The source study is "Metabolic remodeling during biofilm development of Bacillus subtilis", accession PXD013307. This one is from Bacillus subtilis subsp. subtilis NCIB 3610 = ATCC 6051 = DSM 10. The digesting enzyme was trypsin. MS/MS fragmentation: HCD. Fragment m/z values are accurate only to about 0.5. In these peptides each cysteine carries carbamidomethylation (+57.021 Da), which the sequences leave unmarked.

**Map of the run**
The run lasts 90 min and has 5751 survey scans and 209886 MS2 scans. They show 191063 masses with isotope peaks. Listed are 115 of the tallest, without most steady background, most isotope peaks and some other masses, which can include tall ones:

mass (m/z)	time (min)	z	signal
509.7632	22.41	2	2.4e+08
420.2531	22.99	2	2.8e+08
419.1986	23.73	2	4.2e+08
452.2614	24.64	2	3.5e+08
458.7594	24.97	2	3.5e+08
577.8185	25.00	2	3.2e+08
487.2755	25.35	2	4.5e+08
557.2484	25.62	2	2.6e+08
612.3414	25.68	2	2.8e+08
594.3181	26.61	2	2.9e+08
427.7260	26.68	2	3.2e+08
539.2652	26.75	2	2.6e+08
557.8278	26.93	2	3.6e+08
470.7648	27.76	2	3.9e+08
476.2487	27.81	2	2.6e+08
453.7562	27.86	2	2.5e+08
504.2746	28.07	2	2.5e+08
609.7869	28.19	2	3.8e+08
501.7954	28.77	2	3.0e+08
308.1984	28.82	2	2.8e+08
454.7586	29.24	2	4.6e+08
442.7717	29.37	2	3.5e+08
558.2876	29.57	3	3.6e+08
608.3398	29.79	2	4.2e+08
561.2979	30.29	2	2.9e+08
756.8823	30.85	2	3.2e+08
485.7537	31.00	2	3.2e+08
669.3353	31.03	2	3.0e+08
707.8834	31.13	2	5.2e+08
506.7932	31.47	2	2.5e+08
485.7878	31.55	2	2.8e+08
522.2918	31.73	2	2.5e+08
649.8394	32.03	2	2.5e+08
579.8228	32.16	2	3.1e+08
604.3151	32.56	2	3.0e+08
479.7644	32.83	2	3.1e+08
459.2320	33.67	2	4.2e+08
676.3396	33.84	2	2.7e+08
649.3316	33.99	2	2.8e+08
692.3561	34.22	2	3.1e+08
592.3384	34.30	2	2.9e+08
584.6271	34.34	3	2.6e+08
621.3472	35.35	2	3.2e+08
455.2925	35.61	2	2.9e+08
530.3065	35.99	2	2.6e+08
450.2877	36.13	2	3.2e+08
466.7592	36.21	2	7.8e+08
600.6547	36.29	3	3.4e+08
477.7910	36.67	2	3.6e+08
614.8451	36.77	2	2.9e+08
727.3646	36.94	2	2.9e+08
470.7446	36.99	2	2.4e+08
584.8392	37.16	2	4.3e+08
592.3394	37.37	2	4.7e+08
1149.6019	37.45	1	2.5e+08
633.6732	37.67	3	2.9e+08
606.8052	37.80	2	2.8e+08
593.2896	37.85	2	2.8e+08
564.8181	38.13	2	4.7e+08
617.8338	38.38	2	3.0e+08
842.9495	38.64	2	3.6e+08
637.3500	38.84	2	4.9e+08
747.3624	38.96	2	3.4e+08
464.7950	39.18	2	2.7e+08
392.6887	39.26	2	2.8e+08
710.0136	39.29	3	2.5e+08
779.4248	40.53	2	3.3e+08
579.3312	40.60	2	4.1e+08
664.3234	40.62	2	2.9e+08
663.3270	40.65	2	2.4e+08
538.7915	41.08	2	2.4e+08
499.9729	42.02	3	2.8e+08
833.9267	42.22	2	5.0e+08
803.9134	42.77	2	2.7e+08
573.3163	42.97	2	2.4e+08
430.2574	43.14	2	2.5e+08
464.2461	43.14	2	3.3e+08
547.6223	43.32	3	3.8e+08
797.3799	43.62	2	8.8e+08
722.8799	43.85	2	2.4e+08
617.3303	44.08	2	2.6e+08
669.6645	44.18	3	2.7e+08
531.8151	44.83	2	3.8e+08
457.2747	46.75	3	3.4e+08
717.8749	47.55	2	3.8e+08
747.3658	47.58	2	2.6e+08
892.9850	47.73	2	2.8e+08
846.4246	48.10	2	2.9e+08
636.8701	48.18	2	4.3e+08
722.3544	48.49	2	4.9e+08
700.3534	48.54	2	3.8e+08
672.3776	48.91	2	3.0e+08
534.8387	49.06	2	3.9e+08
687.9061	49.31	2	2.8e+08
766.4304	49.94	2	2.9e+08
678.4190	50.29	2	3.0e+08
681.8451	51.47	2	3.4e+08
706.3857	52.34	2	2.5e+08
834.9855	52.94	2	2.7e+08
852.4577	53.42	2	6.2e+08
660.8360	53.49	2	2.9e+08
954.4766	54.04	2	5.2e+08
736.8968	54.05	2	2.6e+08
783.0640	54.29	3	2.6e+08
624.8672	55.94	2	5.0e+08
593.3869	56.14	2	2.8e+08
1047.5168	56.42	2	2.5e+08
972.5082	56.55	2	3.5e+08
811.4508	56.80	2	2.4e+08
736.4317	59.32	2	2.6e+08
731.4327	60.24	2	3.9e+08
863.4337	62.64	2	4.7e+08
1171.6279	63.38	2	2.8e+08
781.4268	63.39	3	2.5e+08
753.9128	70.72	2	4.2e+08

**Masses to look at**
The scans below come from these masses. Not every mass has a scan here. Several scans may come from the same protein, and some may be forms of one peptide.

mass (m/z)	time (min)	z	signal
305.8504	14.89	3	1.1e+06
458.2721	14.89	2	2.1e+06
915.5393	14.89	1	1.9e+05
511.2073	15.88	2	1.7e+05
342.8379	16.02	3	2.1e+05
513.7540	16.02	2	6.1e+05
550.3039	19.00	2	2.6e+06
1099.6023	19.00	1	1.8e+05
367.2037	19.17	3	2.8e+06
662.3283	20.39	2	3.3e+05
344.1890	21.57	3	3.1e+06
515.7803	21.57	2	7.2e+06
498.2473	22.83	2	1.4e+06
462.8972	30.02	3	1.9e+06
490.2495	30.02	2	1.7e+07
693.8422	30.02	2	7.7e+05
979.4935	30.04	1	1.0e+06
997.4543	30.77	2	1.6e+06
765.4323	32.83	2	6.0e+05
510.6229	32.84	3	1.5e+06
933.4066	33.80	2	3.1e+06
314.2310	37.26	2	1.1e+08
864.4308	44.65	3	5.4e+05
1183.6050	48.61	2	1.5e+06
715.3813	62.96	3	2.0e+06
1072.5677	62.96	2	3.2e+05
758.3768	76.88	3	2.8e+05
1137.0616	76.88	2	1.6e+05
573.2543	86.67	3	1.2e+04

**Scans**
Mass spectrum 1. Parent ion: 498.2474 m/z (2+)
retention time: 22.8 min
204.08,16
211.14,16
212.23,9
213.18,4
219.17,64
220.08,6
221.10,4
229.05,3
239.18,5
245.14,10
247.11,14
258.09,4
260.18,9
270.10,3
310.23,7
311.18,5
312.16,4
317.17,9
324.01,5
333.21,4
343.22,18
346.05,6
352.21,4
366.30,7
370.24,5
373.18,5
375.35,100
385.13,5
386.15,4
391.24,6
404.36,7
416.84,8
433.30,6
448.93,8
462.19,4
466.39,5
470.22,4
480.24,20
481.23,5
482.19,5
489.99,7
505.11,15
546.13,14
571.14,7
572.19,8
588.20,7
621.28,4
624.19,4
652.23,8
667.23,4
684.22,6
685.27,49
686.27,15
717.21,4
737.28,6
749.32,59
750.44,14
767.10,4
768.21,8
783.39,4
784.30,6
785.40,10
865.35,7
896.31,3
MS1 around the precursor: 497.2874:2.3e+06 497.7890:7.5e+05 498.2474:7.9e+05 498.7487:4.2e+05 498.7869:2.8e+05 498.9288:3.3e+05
Proposed peptide: VFPM[+15.9949]TAEGK
Reliability: high, 99%
Ions assigned:
y2	204.08
y3	333.21
y5	505.11
y6	652.23
y7	749.32
y7^2+	375.35
y8	896.31
y8^2+	448.93
b2	247.11
b2-18	229.05
a2	219.17
y7 iso1	750.44

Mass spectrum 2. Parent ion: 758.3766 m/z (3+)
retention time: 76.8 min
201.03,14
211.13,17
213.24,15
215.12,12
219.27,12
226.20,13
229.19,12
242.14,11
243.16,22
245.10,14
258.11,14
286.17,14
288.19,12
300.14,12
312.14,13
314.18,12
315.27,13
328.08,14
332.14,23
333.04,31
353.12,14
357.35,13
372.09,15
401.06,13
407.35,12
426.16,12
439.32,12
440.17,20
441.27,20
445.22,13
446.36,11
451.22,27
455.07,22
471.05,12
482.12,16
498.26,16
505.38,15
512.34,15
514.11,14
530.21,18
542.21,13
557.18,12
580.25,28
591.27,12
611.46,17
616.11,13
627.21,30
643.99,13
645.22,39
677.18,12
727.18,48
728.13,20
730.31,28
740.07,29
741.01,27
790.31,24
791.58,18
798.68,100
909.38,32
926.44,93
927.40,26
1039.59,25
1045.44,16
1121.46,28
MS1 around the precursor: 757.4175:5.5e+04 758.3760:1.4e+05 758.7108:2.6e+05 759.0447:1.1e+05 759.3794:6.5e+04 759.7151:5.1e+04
Proposed peptide: NAFSQELTDDLIQAFEYIR
Reliability: high, 99%
Ions assigned:
y2	288.19
y3	451.22
y3^2+	226.20
y4	580.25
y5	727.18
y7	926.44
y8	1039.59
y13^2+	798.68
b3	333.04
b6	677.18
b7	790.31
b10	1121.46
y7-17	909.38
b5-18	530.21
y5 iso1	728.13

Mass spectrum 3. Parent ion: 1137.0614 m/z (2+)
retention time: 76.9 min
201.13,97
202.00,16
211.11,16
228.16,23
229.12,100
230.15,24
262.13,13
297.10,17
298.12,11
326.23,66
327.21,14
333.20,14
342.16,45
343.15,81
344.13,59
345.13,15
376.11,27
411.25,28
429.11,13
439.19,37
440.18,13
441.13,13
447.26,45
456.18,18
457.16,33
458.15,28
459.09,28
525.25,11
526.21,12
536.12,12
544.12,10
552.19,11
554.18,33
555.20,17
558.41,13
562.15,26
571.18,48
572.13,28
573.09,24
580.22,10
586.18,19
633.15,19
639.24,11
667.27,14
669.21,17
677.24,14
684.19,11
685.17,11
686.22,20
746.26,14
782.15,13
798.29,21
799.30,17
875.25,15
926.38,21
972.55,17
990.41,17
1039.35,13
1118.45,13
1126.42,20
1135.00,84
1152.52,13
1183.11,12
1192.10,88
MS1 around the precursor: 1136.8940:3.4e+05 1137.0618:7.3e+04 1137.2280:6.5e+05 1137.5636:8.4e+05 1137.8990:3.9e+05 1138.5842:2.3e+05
The same neutral mass as scan 2, at another charge and at about the same time. The peaks in common include that scan's b3, b6, y4, y7 and y8.
Proposed peptide: NAFSQELTDDLIQAFEYIR
Reliability: fairly high, 90%
Ions assigned:
y4	580.22
y6	798.29
y7	926.38
y8	1039.35
y9	1152.52
b3	333.20
b6	677.24

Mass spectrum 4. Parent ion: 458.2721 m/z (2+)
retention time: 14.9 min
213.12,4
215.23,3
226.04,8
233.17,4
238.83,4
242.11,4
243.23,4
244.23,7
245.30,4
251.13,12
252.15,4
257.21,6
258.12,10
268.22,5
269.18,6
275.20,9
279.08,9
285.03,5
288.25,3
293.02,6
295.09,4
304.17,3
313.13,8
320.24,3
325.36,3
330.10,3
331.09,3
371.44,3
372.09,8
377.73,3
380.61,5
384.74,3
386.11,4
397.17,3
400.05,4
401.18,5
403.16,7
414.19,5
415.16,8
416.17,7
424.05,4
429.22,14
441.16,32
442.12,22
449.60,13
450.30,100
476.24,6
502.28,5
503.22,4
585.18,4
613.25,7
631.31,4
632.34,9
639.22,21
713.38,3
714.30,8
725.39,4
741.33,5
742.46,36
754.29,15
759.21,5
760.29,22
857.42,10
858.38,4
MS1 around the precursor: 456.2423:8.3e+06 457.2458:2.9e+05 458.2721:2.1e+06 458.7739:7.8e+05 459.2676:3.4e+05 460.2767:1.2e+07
Proposed peptide: RKEVVER
Reliability: high, 98%
Ions assigned:
y2	304.17
y3	403.16
y4	502.28
y5	631.31
b3	414.19
y5-18	613.25
y6-17	742.46
b2-17	268.22
b3-17	397.17
parent-18^2+	449.60

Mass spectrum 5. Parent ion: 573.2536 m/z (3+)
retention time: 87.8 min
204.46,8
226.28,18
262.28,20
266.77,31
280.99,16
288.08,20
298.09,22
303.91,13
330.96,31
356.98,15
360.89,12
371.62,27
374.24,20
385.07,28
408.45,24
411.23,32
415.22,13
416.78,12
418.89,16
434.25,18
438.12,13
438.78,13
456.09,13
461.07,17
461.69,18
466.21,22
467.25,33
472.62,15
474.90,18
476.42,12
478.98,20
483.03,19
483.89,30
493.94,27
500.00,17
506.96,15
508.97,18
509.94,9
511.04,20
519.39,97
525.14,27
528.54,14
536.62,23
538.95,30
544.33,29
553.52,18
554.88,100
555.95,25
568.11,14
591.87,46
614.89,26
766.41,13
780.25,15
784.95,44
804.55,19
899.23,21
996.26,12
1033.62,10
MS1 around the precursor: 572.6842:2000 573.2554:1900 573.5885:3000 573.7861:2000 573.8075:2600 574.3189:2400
Proposed peptide: no peptide assigned

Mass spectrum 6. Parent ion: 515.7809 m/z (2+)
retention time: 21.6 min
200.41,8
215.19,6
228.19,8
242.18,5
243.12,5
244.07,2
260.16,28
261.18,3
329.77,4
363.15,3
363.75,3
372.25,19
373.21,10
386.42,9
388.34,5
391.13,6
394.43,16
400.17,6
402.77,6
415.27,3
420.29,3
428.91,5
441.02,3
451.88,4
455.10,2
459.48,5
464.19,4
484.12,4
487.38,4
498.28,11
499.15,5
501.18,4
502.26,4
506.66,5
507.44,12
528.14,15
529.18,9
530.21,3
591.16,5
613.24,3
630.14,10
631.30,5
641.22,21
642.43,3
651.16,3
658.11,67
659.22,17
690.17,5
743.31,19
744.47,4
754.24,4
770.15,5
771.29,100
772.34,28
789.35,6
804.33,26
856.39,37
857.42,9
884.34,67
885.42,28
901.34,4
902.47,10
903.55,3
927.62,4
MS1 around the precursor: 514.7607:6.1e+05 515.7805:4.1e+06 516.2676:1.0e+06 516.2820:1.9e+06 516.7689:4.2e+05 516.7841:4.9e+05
Proposed peptide: GADREELLK
Reliability: high, 99%
Ions assigned:
y2	260.16
y3	373.21
y4	502.26
y6^2+	394.43
y7	902.47
b3	244.07
b4	400.17
b5	529.18
b6	658.11
b7	771.29
b7^2+	386.42
b8	884.34
y2-18	242.18
y5-18	613.24
b6-17	641.22
b7-17	754.24
a5	501.18
a7	743.31
a8	856.39
b5 iso1	530.21
b6 iso1	659.22
b7 iso1	772.34
y7 iso1	903.55

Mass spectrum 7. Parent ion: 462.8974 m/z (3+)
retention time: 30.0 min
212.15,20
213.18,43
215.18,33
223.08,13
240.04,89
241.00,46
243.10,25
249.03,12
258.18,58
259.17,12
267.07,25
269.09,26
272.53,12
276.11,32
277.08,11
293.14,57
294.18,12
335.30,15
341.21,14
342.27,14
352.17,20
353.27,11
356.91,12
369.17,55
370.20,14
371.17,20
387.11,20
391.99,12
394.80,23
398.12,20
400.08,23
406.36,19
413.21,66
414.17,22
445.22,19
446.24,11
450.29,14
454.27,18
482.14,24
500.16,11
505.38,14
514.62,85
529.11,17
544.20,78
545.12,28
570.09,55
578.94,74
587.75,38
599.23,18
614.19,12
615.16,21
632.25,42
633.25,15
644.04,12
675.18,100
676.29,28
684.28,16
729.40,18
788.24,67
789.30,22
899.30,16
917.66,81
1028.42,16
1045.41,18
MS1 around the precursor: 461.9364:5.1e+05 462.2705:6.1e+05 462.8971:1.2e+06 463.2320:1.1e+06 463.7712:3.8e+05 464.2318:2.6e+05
Proposed peptide: VIEQELMMHEK
Reliability: high, 99%
Ions assigned:
y2	276.11
y3	413.21
y4	544.20
y5	675.18
y6	788.24
y6^2+	394.80
y8	1045.41
y9^2+	587.75
b2	213.18
b3	342.27
b5	599.23
b6^2+	356.91
y3 iso1	414.17
y4 iso1	545.12
y5 iso1	676.29
y6 iso1	789.30

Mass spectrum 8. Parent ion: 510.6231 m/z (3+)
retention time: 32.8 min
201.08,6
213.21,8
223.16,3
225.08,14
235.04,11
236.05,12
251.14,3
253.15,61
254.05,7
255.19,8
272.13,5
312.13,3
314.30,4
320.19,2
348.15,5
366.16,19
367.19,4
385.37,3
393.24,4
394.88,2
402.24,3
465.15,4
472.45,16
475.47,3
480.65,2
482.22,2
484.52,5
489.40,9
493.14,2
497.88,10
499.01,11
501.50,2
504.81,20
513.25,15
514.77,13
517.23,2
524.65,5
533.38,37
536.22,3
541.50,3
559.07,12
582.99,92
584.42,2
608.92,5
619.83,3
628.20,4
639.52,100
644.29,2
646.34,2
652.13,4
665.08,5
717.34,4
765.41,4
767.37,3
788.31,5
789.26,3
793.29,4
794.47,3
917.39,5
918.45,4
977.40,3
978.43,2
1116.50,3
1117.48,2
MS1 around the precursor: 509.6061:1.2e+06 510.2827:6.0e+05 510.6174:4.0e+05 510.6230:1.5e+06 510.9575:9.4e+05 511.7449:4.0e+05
Proposed peptide: DHLVAPLRDQLPR
Reliability: high, 99%
Ions assigned:
y2	272.13
y3	385.37
y4	513.25
y5	628.20
y8^2+	497.88
y9^2+	533.38
y10^2+	582.99
y11^2+	639.52
y12^3+	472.45
b2	253.15
b3	366.16
b4	465.15
b5	536.22
y2-17	255.19
b2-18	235.04
b2-17	236.05
b3-18	348.15
a2	225.08
parent-18^3+	504.81

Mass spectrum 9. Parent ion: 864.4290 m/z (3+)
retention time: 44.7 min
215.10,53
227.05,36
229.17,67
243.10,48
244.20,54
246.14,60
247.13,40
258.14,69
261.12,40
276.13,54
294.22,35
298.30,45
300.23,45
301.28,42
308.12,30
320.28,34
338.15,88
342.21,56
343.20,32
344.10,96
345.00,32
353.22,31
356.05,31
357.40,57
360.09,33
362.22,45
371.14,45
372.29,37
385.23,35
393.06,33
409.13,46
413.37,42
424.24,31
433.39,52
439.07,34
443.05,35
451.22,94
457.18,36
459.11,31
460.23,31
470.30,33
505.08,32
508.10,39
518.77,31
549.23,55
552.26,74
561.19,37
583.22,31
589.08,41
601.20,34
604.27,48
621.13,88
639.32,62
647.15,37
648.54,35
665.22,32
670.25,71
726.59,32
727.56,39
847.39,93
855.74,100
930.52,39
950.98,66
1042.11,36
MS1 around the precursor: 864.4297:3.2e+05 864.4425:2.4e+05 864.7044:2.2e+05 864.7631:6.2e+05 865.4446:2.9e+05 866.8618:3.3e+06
Proposed peptide: unknown

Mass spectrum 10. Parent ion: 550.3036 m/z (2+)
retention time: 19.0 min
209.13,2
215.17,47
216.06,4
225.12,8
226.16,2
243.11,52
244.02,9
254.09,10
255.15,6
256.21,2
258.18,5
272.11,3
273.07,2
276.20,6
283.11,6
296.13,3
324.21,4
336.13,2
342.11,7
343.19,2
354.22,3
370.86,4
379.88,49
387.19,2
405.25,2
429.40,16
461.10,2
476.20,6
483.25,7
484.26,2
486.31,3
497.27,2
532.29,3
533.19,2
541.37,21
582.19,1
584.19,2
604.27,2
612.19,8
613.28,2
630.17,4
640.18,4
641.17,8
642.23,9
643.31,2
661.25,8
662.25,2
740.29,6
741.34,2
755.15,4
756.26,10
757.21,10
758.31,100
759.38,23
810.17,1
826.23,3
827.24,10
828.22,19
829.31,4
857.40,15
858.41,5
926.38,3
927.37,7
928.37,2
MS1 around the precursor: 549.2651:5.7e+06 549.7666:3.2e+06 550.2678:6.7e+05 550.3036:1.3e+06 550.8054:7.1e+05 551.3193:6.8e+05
Proposed peptide: EIVPGKAEEK
Reliability: high, 99%
Ions assigned:
y2	276.20
y3	405.25
y4	476.20
y5	604.27
y6	661.25
y7	758.31
y7^2+	379.88
y8	857.40
y8^2+	429.40
b2	243.11
b3	342.11
y3-18	387.19
y7-18	740.29
b2-18	225.12
b3-18	324.21
a2	215.17
parent-18^2+	541.37
y6 iso1	662.25
y7 iso1	759.38
y8 iso1	858.41

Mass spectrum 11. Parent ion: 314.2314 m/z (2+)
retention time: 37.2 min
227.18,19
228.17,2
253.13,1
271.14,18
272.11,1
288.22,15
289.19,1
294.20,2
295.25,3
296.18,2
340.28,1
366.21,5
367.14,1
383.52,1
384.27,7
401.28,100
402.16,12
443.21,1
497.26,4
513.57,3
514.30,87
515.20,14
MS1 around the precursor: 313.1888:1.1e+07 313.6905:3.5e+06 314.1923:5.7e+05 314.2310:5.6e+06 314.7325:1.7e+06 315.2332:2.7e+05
Proposed peptide: not identified

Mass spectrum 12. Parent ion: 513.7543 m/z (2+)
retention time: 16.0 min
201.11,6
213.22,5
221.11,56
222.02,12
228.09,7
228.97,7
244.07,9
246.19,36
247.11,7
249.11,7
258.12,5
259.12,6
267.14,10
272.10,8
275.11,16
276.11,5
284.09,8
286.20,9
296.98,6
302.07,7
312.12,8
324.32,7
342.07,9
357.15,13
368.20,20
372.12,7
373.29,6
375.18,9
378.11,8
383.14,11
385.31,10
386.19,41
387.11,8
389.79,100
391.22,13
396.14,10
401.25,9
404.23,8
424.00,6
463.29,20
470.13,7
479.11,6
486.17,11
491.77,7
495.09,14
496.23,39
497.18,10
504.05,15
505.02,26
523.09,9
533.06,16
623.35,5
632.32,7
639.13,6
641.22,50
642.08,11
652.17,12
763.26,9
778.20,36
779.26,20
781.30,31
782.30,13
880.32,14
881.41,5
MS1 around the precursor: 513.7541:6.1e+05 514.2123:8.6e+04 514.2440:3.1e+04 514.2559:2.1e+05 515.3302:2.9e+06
Proposed peptide: TFHHEEVK
Reliability: high, 99%
Ions assigned:
y2	246.19
y3	375.18
y4	504.05
y5	641.22
y6	778.20
y6^2+	389.79
y7^2+	463.29
b2	249.11
b3	386.19
b4	523.09
b5	652.17
b6	781.30
b6^2+	391.22
b7	880.32
y2-18	228.09
y3-18	357.15
y4-18	486.17
y5-18	623.35
b3-18	368.20
b6-18	763.26
a2	221.11
b3 iso1	387.11
y5 iso1	642.08
y6 iso1	779.26
b6 iso1	782.30
b7 iso1	881.41

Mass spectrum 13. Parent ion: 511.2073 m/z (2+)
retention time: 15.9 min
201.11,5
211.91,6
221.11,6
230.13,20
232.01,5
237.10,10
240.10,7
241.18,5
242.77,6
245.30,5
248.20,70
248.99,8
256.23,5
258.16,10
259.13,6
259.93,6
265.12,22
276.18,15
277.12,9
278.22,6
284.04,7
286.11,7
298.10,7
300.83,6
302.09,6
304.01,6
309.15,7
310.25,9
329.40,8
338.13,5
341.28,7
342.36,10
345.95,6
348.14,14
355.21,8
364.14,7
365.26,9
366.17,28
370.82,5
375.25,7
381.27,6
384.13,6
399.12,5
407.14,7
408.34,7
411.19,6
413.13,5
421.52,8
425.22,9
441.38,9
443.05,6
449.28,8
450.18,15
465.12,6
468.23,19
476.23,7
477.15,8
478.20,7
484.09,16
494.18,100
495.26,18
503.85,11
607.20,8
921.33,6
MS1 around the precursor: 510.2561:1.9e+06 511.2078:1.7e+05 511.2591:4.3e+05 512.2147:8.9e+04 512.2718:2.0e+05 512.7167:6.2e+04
Proposed peptide: none found

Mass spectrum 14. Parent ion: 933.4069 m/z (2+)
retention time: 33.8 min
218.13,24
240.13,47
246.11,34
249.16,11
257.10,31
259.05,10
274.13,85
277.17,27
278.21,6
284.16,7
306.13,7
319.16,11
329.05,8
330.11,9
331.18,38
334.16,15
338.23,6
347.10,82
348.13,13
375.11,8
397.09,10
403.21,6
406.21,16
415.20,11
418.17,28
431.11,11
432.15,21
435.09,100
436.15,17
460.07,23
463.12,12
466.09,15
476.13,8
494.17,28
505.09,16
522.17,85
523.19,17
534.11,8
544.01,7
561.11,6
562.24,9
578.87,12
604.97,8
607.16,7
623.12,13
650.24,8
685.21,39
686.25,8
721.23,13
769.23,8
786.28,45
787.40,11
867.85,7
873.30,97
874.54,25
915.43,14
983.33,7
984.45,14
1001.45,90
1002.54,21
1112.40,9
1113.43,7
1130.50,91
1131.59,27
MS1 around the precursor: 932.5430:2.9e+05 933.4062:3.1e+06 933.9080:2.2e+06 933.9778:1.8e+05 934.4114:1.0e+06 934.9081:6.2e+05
Proposed peptide: LCGEFEEQSTYSPYR
Reliability: low, 50%
Alternative assignments: ICGEFEEQSTYSPYR, low, 50%
Ions assigned (top candidate):
y2	338.23
y3	435.09
y4	522.17
y5	685.21
y6	786.28
y7	873.30
y8	1001.45
y9	1130.50
b2	274.13
b3	331.18
b4	460.07
b5	607.16
y3-17	418.17
y4-17	505.09
y6-17	769.23
y8-18	983.33
y9-18	1112.40
y14-18^2+	867.85
a2	246.11
a4	432.15
y3 iso1	436.15
y4 iso1	523.19
y5 iso1	686.25
y6 iso1	787.40
y8 iso1	1002.54
y9 iso1	1131.59

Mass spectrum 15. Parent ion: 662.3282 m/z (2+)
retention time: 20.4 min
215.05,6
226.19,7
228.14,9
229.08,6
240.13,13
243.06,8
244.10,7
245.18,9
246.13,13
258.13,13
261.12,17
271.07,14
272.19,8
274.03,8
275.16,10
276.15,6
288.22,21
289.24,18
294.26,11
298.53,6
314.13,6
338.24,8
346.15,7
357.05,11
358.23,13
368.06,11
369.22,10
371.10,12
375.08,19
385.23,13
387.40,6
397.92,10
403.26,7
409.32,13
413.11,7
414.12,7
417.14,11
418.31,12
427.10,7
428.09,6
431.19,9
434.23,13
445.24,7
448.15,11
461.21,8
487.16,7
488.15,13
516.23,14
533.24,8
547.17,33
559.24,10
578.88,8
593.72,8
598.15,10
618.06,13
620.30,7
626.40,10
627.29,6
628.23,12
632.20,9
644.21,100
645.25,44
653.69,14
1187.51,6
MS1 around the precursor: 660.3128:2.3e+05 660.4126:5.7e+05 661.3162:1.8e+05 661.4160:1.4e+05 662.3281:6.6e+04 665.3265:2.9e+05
Proposed peptide: no confident match

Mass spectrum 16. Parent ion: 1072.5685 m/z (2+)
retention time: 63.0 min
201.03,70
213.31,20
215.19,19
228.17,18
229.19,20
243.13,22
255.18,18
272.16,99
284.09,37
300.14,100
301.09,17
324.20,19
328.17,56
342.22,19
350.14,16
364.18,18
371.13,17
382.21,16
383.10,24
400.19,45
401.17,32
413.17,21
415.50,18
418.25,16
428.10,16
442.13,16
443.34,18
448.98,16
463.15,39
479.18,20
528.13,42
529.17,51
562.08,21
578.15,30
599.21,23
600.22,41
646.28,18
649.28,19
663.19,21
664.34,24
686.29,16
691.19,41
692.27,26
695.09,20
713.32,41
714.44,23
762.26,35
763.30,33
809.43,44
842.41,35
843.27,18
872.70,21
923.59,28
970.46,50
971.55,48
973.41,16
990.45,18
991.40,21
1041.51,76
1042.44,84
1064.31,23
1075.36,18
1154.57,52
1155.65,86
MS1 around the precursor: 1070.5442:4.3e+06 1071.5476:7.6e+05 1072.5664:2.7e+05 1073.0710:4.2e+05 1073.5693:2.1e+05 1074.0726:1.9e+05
Proposed peptide: AEVLDYAVELAQELAEKPR
Reliability: high, 99%
Ions assigned:
y3	400.19
y4	529.17
y5	600.22
y6	713.32
y7	842.41
y8	970.46
y9	1041.51
y10	1154.57
b2	201.03
b3	300.14
b4	413.17
b5	528.13
b6	691.19
b7	762.26
b9	990.45
y3-18	382.21
a6	663.19
y2 or a3	272.16
y6 iso1	714.44

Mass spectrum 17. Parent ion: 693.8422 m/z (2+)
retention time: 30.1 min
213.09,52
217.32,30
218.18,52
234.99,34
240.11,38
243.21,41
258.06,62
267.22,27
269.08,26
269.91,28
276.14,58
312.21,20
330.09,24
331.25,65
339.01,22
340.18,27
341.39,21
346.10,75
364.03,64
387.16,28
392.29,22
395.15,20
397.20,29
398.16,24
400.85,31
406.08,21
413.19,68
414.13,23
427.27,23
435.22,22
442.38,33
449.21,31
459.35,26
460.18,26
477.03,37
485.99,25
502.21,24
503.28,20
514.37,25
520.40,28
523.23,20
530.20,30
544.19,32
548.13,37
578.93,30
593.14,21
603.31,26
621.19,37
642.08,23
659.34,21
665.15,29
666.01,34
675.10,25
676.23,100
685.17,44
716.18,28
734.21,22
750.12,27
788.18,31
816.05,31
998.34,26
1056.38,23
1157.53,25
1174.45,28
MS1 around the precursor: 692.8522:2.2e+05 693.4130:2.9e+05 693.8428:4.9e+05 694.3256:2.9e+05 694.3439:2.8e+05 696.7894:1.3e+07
Same neutral mass as scan 7, at another charge and at about the same time. The peaks in common include scan 7's b2, y2, y3, y4, y5 and y6.
Proposed peptide: VIEQELMMHEK
Reliability: high, 99%
Ions assigned:
y2	276.14
y3	413.19
y4	544.19
y5	675.10
y6	788.18
y7^2+	459.35
y8^2+	523.23
y9	1174.45
b2	213.09
y3-18 or y6^2+	395.15
parent-18^2+	685.17
y3 iso1	414.13

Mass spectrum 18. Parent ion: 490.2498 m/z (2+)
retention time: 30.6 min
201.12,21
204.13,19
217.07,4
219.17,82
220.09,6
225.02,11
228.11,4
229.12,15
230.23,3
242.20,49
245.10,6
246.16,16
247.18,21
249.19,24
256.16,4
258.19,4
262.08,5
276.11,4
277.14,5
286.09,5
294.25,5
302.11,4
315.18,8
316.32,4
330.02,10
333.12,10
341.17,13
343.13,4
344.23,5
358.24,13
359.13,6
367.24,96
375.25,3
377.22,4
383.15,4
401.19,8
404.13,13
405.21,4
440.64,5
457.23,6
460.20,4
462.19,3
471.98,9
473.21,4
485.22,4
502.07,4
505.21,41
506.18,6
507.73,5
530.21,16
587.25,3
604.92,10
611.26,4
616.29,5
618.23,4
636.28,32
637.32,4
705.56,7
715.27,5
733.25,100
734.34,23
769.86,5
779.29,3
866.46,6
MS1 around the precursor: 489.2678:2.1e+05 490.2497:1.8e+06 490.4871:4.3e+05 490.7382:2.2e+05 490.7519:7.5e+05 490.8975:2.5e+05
Against scan 1, this peptide measures about 16.00 Da lighter. The peaks in common include that scan's b2, y2, y3 and y5. Shifted by that mass, divided by the ion's charge: that scan's y6 to 636.28, y7 to 733.25, y7^2+ to 367.24, y8^2+ to 440.64.
Proposed peptide: VFPMTAEGK
Reliability: high, 99%
Ions assigned:
y2	204.13
y3	333.12
y4	404.13
y5	505.21
y6	636.28
y7	733.25
y7^2+	367.24
y8^2+	440.64
b2	247.18
b3	344.23
y3-18	315.18
y6-18	618.23
y7-18	715.27
y7-18^2+	358.24
b2-18	229.12
b4-18	457.23
a2	219.17
y4 iso1	405.21
y5 iso1	506.18
y6 iso1	637.32
y7 iso1	734.34

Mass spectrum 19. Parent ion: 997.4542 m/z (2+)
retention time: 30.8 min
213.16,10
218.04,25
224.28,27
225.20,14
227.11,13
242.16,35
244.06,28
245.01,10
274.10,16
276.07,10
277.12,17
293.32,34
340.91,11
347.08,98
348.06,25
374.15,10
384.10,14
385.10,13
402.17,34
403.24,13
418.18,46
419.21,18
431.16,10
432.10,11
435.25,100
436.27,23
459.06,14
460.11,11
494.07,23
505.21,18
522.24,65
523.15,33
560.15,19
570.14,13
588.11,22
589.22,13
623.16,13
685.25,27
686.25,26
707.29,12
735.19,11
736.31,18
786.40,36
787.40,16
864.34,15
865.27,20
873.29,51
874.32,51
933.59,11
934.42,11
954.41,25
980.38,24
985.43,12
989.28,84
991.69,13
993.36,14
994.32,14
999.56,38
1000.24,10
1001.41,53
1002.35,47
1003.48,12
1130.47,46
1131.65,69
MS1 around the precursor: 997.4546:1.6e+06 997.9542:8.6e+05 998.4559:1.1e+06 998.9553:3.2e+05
Proposed peptide: KLCGEFEEQSTYSPYR
Reliability: low, 50%
Alternative assignments: KICGEFEEQSTYSPYR, low, 50%
Ions assigned (top candidate):
y3	435.25
y4	522.24
y5	685.25
y6	786.40
y7	873.29
y8	1001.41
y9	1130.47
y15^2+	933.59
b2	242.16
b3	402.17
b4	459.06
b5	588.11
b6	735.19
b7	864.34
b8	993.36
y3-17	418.18
y4-17	505.21
b3-18	384.10
b5-18	570.14
a3	374.15
a4	431.16
a6	707.29
b3 iso1	403.24
y3-17 iso1	419.21
y3 iso1	436.27
y6 iso1	787.40

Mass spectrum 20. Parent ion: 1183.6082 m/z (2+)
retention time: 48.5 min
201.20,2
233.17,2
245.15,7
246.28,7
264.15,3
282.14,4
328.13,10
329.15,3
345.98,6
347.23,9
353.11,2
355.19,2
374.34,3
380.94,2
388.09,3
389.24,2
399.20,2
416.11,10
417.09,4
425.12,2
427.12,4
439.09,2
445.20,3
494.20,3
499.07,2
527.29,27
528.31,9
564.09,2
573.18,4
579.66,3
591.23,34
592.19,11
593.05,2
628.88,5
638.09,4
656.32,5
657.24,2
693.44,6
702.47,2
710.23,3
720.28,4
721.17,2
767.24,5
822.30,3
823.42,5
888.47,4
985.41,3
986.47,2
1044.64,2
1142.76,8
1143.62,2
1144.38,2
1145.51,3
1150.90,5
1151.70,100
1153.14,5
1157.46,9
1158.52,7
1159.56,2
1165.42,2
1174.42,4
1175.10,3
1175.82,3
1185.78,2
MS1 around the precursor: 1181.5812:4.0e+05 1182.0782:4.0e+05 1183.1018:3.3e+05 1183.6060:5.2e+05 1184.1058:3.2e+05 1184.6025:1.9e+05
Proposed peptide: no reliable match

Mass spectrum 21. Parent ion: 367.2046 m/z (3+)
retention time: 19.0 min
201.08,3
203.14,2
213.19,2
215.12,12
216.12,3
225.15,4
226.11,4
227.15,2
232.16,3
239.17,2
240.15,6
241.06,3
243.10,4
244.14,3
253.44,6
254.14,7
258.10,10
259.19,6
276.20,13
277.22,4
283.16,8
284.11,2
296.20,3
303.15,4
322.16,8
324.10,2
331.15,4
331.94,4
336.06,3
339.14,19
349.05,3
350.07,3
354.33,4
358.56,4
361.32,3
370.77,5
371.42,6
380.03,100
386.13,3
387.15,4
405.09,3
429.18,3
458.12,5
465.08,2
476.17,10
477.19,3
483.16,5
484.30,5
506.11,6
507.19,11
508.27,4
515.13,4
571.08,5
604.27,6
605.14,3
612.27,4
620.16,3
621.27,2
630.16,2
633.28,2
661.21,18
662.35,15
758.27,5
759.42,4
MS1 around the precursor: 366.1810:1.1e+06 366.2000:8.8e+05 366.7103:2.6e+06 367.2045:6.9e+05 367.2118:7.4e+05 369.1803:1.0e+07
The same neutral mass as scan 10, in a different charge state and at about the same time. The peaks in common include scan 10's b2, y2, y3, y4, y5, y6, y7 and y7^2+.
Proposed peptide: EIVPGKAEEK
Reliability: high, 99%
Ions assigned:
y2	276.20
y3	405.09
y4	476.17
y5	604.27
y6	661.21
y7	758.27
y7^2+	380.03
b2	243.10
y2-18	258.10
b7-18^2+	339.14
a2	215.12
y5 iso1	605.14

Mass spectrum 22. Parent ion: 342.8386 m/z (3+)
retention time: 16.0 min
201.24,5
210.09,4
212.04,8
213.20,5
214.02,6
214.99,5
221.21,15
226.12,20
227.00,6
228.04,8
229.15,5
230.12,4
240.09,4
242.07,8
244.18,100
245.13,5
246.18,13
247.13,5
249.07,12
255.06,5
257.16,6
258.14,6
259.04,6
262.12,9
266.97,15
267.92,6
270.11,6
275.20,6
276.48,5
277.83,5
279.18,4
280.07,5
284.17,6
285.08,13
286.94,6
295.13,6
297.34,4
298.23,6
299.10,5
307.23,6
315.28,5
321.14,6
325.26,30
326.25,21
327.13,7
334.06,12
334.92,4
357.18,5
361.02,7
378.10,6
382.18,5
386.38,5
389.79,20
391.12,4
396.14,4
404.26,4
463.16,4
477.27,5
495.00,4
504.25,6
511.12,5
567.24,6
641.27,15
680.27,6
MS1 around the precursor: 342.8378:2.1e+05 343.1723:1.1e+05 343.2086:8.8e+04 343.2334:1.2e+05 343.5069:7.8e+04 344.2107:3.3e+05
Same neutral mass as scan 12, in a different charge state and at about the same time. Shared peaks include scan 12's b2, y2, y4, y5 and y6^2+.
Proposed peptide: TFHHEEVK
Reliability: high, 99%
Ions assigned:
y2	246.18
y4	504.25
y5	641.27
y6^2+	389.79
b2	249.07
b4^2+	262.12
a2	221.21

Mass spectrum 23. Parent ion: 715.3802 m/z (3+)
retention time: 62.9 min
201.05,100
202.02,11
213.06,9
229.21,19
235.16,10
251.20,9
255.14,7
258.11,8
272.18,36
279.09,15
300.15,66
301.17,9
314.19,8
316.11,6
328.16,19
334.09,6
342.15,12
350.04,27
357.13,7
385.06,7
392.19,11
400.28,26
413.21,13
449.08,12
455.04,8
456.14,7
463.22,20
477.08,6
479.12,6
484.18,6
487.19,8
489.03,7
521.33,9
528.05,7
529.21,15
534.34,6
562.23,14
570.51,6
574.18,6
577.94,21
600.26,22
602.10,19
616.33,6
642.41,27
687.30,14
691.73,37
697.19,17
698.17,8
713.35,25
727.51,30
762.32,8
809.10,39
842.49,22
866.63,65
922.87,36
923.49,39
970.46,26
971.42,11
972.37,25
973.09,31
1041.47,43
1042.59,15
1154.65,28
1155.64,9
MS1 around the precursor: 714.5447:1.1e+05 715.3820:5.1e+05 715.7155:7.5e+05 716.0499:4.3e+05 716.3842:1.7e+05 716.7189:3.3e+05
Same neutral mass as scan 16, in a different charge state and at about the same time. Shared peaks include that scan's y3, y4, y5, y6, y7, y8, y9 and y10.
Proposed peptide: AEVLDYAVELAQELAEKPR
Reliability: high, 99%
Ions assigned:
y2	272.18
y3	400.28
y4	529.21
y5	600.26
y6	713.35
y6^2+	357.13
y7	842.49
y8	970.46
y9	1041.47
y9^2+	521.33
y10	1154.65
y10^2+	577.94
y11^2+	642.41
y13^2+	727.51
y14^2+	809.10
y15^2+	866.63
y16^2+	922.87
b2	201.05
b3	300.15
b4	413.21
b7	762.32
y2-17	255.14
y12^2+ or y18^3+	691.73
y17^2+ or b9-18	972.37
y8 iso1	971.42
y9 iso1	1042.59
y10 iso1	1155.64

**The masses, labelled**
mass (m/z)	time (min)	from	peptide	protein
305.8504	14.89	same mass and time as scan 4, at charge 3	RKEVVER	greA
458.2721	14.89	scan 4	RKEVVER	greA
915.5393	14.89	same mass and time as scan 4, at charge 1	RKEVVER	greA
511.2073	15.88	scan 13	unlabelled	-
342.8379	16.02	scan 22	TFHHEEVK	pksI
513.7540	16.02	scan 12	TFHHEEVK	pksI
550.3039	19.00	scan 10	EIVPGKAEEK	yktA
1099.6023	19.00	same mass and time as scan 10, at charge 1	EIVPGKAEEK	yktA
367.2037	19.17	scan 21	EIVPGKAEEK	yktA
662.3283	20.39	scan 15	unlabelled	-
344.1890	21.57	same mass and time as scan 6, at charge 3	GADREELLK	yktA
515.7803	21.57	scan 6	GADREELLK	yktA
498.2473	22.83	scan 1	VFPM[+15.9949]TAEGK	greA
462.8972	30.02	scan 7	VIEQELMMHEK	pksI
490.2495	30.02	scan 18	VFPMTAEGK	greA
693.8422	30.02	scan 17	VIEQELMMHEK	pksI
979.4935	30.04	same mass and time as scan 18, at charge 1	VFPMTAEGK	greA
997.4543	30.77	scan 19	KLCGEFEEQSTYSPYR (I or L uncertain)	yktA
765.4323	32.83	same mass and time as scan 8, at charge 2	DHLVAPLRDQLPR	pksI
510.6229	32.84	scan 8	DHLVAPLRDQLPR	pksI
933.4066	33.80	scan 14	LCGEFEEQSTYSPYR (I or L uncertain)	yktA
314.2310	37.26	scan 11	unlabelled	-
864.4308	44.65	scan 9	unlabelled	-
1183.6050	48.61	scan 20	unlabelled	-
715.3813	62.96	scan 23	AEVLDYAVELAQELAEKPR	pksI
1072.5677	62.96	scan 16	AEVLDYAVELAQELAEKPR	pksI
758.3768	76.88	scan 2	NAFSQELTDDLIQAFEYIR	pksI
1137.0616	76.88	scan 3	NAFSQELTDDLIQAFEYIR	pksI
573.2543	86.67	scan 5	unlabelled	-

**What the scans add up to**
- Scans 1, 4 and 18: 2 peptides of Transcription elongation factor GreA (greA, P80240). These scans cover residues 6-14 and 29-35 of its 157 residues.
- Scans 2, 3, 7, 8, 12, 16, 17, 22 and 23: 5 peptides of Bacillaene synthase decarboxylase PksI (pksI, P40802). These scans cover residues 27-45, 183-201 and 209-240 of its 249 residues.
- Scans 6, 10, 14, 19 and 21: 4 peptides of UPF0223 protein YktA (yktA, Q45497). These scans cover residues 33-41 and 48-73 of its 88 residues.